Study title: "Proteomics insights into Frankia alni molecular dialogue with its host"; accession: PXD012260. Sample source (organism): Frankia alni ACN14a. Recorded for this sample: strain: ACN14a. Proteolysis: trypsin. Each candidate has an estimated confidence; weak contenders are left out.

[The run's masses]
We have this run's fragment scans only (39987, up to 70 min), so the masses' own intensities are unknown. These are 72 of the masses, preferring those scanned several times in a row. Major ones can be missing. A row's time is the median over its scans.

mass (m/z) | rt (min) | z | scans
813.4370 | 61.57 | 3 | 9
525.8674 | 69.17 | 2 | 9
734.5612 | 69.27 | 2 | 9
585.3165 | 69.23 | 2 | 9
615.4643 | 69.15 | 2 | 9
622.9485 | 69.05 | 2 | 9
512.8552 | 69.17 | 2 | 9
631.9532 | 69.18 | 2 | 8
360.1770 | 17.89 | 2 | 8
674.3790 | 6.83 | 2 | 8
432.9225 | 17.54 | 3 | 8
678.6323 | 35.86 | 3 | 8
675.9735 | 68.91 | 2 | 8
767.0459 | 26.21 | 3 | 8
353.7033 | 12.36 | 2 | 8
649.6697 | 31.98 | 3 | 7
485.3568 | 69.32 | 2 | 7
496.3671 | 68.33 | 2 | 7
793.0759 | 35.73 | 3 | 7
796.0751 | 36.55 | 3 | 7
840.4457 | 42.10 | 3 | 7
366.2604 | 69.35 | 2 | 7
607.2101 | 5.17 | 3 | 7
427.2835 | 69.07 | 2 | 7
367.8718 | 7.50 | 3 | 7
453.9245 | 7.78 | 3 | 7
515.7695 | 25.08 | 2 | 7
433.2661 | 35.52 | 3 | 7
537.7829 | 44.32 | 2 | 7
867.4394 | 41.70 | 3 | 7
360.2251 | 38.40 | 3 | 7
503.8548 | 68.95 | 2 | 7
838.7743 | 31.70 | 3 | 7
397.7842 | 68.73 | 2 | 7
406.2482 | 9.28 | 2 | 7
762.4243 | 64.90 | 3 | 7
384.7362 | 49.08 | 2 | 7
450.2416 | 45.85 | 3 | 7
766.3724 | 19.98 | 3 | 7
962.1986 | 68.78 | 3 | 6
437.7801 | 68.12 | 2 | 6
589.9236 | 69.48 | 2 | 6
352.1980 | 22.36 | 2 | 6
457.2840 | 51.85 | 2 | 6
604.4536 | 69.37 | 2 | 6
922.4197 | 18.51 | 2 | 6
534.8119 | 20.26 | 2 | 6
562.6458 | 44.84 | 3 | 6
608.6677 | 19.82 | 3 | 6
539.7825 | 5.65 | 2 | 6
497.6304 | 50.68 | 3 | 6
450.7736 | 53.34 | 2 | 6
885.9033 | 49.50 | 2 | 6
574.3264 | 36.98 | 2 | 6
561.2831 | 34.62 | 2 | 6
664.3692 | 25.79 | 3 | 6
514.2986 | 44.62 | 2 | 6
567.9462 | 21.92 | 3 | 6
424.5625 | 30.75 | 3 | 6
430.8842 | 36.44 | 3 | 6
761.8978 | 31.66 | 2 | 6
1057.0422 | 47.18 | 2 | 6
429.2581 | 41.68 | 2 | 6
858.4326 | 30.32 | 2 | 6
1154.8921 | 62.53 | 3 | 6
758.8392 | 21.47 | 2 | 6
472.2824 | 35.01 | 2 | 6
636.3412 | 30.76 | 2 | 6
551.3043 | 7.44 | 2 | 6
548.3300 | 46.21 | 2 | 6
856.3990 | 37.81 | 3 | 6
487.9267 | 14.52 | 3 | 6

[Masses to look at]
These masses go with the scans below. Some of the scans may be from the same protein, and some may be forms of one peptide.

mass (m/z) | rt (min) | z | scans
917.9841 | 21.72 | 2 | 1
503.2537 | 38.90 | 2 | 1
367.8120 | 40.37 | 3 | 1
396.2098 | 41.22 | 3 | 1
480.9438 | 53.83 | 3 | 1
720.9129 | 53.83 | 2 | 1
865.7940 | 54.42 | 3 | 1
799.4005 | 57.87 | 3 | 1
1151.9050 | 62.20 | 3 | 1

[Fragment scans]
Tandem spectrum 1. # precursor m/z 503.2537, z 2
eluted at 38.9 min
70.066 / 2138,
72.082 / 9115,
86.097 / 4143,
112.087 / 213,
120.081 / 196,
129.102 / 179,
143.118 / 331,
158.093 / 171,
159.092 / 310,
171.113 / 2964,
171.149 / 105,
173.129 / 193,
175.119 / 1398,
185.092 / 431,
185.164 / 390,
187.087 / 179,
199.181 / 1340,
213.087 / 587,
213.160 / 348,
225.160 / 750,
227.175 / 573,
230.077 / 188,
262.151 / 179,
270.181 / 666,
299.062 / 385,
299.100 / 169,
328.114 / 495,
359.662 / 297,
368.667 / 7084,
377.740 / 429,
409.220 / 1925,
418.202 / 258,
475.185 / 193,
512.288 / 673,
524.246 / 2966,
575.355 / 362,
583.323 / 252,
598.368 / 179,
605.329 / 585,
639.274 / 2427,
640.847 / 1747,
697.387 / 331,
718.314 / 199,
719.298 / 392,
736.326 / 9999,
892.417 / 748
What each peak is: imm P 70.066, imm V 72.082, imm L/I 86.097, imm R-NH3 112.087, imm F 120.081, a2 143.118, y1-NH3 158.093, b2 171.113, y1 175.119, int. PD-CO 185.092, int. PD 213.087, y2 262.151, b3 270.181, int. PDD 328.114, y6-H2O²⁺ 359.662, y6²⁺ 368.667, y3 409.220, y7²⁺ 418.202, int. PDDF 475.185, y4 524.246, y5 639.274, y6-H2O 718.314, y6-NH3 719.298, y6 736.326, y8 892.417
Match: LGVPDDFSR
Conf.: firm
From: methylmalonyl-CoA mutase (mutA, Q0RFZ7)

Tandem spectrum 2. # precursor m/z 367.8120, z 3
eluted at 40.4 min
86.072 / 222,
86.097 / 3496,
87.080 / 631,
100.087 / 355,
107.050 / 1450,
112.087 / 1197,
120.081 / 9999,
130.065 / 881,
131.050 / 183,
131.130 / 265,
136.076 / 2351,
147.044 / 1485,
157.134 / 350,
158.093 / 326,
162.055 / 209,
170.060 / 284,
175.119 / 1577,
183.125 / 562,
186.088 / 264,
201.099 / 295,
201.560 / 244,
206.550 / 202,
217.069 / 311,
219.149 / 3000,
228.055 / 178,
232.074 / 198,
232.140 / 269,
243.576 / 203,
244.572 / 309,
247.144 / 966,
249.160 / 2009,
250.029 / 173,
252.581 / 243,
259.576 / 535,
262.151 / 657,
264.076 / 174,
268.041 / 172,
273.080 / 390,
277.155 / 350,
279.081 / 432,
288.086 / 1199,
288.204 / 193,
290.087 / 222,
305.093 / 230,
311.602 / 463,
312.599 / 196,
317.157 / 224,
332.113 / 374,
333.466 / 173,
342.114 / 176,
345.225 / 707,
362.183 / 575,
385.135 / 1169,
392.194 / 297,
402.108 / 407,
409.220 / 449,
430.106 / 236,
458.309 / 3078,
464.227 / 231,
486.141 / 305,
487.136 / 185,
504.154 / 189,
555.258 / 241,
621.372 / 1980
What each peak is: nothing assigned
Match: no peptide assigned

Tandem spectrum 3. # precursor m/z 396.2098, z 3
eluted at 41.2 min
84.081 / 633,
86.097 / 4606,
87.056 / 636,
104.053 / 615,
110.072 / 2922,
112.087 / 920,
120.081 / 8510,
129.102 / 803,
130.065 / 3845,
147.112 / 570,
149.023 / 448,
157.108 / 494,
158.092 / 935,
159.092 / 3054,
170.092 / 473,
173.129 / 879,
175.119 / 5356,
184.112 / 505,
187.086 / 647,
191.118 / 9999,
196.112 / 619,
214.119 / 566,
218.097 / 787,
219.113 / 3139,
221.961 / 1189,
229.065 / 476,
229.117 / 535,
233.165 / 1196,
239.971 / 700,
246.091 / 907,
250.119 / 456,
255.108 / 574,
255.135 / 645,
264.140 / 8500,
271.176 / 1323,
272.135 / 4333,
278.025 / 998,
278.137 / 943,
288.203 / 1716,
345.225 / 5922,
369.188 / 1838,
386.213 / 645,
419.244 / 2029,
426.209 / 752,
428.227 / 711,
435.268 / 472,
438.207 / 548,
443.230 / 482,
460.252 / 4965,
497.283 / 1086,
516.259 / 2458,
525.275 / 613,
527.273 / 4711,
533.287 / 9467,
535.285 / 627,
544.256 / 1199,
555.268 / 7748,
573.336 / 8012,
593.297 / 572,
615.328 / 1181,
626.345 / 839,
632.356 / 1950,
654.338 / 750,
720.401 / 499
What each peak is: imm L/I 86.097, imm N 87.056, imm M 104.053, imm R-NH3 112.087, y1-H2O 157.108, y1-NH3 158.092, imm W 159.092, y1 175.119, b2-NH3 255.108, y2-NH3 271.176, b2 272.135, b4²⁺ 278.137, y2 288.203, b3 369.188, y3 419.244, y4-NH3 516.259, a4 527.273, y4 533.287, b4 555.268, y5-NH3 615.328, a5 626.345, y5 632.356, b5 654.338
Match: RDPWVNMLR
Conf.: firm
From: methylmalonyl-CoA mutase (mutA, Q0RFZ7)

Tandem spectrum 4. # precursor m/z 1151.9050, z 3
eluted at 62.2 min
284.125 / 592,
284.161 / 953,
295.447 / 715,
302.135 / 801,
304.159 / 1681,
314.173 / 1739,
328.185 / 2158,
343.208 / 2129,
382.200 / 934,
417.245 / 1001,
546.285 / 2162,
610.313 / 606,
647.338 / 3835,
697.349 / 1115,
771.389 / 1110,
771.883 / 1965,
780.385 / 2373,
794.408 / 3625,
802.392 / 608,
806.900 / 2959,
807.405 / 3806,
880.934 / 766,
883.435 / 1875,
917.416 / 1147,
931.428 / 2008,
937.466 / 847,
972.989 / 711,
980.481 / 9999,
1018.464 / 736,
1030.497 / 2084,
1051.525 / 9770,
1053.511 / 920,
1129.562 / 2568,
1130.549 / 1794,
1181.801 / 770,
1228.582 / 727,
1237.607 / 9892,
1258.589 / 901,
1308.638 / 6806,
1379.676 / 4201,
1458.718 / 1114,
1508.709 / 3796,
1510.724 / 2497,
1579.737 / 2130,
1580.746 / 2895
What each peak is: int. DPA 284.125, int. TAE 302.135, y2 304.159, b3 328.185, y3 417.245, y4 546.285, b7 610.313, y5 647.338, b8 697.349, y6 794.408, b9 883.435, y7 980.481, b10 1030.497, y8 1051.525, b11 1129.562, y9 1237.607, b12 1258.589, y10 1308.638, y11 1379.676, b14 1458.718, y12 1508.709, y13 1579.737, y13 isotope 1580.746
Match: VIDPAGGSWFVESLTAELAEAAWAWFTEIER picked at isotope +2
Conf.: firm
From: methylmalonyl-CoA mutase (mutA, Q0RFZ7)

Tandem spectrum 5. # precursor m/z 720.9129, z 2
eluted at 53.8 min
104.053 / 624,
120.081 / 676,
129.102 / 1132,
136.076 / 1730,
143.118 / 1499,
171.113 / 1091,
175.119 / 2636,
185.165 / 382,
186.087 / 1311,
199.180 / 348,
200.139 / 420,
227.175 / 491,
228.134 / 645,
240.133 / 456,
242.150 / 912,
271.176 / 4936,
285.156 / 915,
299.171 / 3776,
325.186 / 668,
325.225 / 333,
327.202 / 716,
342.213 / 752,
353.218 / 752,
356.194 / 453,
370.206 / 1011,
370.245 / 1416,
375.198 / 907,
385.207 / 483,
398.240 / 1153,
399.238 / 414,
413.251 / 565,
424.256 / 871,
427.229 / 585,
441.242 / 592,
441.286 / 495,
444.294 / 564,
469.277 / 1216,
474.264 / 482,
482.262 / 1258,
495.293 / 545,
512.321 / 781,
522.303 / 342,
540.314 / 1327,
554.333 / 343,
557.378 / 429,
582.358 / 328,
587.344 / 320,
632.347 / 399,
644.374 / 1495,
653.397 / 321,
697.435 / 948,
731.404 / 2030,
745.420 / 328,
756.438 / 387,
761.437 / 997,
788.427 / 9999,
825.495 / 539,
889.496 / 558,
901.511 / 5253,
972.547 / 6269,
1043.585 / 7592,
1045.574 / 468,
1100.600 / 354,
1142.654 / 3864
What each peak is: y1 175.119, b3 186.087, int. GGI 228.134, int. VAA 242.150, a4 271.176, b4 299.171, int. GGIV 327.202, a5 370.245, y3 375.198, b5 398.240, b6 469.277, y4 474.264, a7 512.321, b7 540.314, y6 644.374, b8 653.397, y7 731.404, y8 788.427, y9 901.511, y10 972.547, y11 1043.585, y12 1142.654
Match: AGGIVAALGSGLVAER
Conf.: firm
From: methylmalonyl-CoA mutase (mutA, Q0RFZ7)
Probably co-isolated: GLKFDAISMSGYQGM[Oxidation]LGLVR/3 at m/z 720.37, with b2 171.113, y4 444.294, y5 557.378, b7 745.420, y7 761.437, y8 889.496

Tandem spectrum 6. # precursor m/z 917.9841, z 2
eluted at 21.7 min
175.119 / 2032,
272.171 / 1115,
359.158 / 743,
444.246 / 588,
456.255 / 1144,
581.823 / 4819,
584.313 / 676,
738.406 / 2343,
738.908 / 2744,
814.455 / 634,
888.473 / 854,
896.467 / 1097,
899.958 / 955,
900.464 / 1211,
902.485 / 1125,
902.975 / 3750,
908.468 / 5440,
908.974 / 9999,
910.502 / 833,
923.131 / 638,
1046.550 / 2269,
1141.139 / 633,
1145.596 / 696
What each peak is: nothing assigned
Match: unidentified

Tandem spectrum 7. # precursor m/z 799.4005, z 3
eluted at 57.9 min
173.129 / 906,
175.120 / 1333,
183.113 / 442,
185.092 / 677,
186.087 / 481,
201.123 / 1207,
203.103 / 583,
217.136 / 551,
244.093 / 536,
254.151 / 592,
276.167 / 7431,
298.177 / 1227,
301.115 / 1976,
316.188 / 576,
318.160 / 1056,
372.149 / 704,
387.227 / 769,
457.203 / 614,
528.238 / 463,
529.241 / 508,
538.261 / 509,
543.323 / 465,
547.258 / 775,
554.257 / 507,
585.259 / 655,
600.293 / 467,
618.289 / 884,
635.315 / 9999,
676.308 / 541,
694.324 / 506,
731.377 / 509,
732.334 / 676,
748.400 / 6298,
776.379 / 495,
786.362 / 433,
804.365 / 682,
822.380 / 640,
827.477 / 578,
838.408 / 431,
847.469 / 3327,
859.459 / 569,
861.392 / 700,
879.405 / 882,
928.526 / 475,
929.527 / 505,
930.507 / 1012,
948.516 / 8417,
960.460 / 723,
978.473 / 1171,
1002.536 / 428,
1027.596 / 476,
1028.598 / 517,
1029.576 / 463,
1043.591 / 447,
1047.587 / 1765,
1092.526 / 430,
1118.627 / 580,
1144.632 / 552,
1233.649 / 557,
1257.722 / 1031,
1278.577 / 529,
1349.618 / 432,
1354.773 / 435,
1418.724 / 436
What each peak is: int. VT-CO 173.129, y1 175.120, int. VT-H2O 183.113, b2-H2O 185.092, int. GAG 186.087, int. VT 201.123, b2 203.103, int. GAD 244.093, y2 276.167, b3-H2O 298.177, int. GGAD 301.115, b3 316.188, y5²⁺ 318.160, b4 387.227, b5-H2O 529.241, y4 538.261, b5 547.258, y5-NH3 618.289, y5 635.315, b6-H2O 676.308, b6 694.324, y6-NH3 731.377, y6 748.400, b8-H2O 804.365, b8 822.380, y7 847.469, b9-H2O 861.392, b9 879.405, y8-H2O 930.507, y8 948.516, b10-H2O 960.460, b10 978.473, y9-H2O 1029.576, y9 1047.587, b12 1092.526, y10 1118.627, y11 1233.649, b14 1278.577, b15 1349.618, y14 1418.724
Match: TTLAC[Carbamidomethyl]FGAGVGGADAVTVLPFDTR
Conf.: firm
From: methylmalonyl-CoA mutase (mutA, Q0RFZ7)
Probably co-isolated: AALEGLAGDGVVQSVVTGNLPSLAR/3 at m/z 798.77, with y5 543.323, y8 827.477, y9 928.526, y10 1027.596

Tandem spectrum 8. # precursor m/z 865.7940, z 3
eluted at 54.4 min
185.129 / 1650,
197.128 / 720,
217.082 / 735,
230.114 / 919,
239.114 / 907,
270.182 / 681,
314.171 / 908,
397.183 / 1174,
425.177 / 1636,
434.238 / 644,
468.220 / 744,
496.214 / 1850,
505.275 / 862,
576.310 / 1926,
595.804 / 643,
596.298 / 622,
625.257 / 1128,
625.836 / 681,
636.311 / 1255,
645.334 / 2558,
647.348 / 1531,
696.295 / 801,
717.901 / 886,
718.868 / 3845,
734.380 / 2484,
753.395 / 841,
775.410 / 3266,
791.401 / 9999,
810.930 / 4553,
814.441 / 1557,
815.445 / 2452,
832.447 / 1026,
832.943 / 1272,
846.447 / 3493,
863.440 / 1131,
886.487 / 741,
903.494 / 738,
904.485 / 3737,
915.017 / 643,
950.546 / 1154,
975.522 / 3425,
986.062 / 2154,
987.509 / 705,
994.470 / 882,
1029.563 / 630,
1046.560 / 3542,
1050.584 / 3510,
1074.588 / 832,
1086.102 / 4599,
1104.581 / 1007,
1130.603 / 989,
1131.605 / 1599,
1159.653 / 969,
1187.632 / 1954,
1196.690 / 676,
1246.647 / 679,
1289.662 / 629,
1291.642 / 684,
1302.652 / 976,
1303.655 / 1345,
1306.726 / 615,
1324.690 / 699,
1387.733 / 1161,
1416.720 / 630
What each peak is: int. LA 185.129, int. PV 197.128, int. SAA 230.114, int. TH 239.114, a4 397.183, b4 425.177, y4 434.238, a5 468.220, b5 496.214, y5 505.275, y6 576.310, b12²⁺ 595.804, b6 625.257, b13²⁺ 645.334, y7 647.348, b7 696.295, b14²⁺ 718.868, y8 734.380, b15²⁺ 775.410, y9 791.401, b16²⁺ 810.930, b17²⁺ 846.447, y10 904.485, y19²⁺ 915.017, y20²⁺ 950.546, y11 975.522, y21²⁺ 986.062, b10 994.470, y12 1046.560, y22²⁺ 1050.584, y23²⁺ 1086.102, y13 1159.653, b13 1289.662
Match: ADTHAEAAARPVVFLAALGSAAASTAR
Conf.: firm
From: methylmalonyl-CoA mutase (mutA, Q0RFZ7)
Probably co-isolated: SEIFTTAEDSQPSVQIQVFQGER/3 at m/z 866.09, with b2 217.082, y5 636.311, y7 863.440, y9 1104.581, y12 1387.733

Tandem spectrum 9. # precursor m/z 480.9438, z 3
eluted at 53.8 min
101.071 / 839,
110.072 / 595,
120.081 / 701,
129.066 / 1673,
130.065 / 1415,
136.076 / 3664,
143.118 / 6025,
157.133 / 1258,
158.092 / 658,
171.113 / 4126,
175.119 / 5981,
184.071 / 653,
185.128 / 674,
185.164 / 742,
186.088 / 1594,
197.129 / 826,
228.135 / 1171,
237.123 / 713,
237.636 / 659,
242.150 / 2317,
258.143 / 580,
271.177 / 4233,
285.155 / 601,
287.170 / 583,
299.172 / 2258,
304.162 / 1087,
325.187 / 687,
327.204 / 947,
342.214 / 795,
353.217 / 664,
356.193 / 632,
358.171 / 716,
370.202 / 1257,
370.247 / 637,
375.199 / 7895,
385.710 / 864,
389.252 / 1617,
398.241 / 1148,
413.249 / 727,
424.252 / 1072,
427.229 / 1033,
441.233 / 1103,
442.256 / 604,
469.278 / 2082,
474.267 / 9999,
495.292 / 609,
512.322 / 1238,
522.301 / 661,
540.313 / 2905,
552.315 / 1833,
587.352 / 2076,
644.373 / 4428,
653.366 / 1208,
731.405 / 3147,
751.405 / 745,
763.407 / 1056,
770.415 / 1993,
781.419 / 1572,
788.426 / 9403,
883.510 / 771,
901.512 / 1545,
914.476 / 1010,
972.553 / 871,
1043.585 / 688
Same neutral mass as scan 5, in a different charge state and at about the same time. Recurring here: that scan's y3, y4, y6, y7, y8, y9, y10 and y11.
What each peak is: a2 101.071, b2 129.066, int. GI-CO 143.118, int. AL-CO 157.133, a3 158.092, int. GI 171.113, y1 175.119, int. AL 185.128, b3 186.088, int. GGI 228.135, y4²⁺ 237.636, int. VAA 242.150, int. LGS 258.143, a4 271.177, b4 299.172, y2 304.162, int. GGIV 327.204, y3-NH3 358.171, a5 370.247, y3 375.199, y8-H2O²⁺ 385.710, b5 398.241, y9-H2O²⁺ 442.256, b6 469.278, y4 474.267, a7 512.322, y11²⁺ 522.301, b7 540.313, y5 587.352, y6 644.373, y7 731.405, y8-H2O 770.415, y8 788.426, y9 901.512, y10 972.553, y11 1043.585
Match: AGGIVAALGSGLVAER
Conf.: firm
From: methylmalonyl-CoA mutase (mutA, Q0RFZ7)

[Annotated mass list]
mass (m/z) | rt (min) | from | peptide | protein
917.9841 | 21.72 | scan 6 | not assigned | -
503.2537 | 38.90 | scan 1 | LGVPDDFSR | mutA
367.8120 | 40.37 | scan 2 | not assigned | -
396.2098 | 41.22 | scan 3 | RDPWVNMLR | mutA
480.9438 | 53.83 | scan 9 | AGGIVAALGSGLVAER | mutA
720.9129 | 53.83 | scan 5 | AGGIVAALGSGLVAER | mutA
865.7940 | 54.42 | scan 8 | ADTHAEAAARPVVFLAALGSAAASTAR | mutA
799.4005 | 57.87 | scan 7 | TTLAC[Carbamidomethyl]FGAGVGGADAVTVLPFDTR | mutA
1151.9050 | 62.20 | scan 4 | VIDPAGGSWFVESLTAELAEAAWAWFTEIER picked at isotope +2 | mutA

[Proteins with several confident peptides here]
- Scans 1, 3, 4, 5, 7, 8 and 9: 6 peptides of methylmalonyl-CoA mutase (mutA, Q0RFZ7). These scans cover residues 326-367, 386-432 and 500-526 of its 635 residues.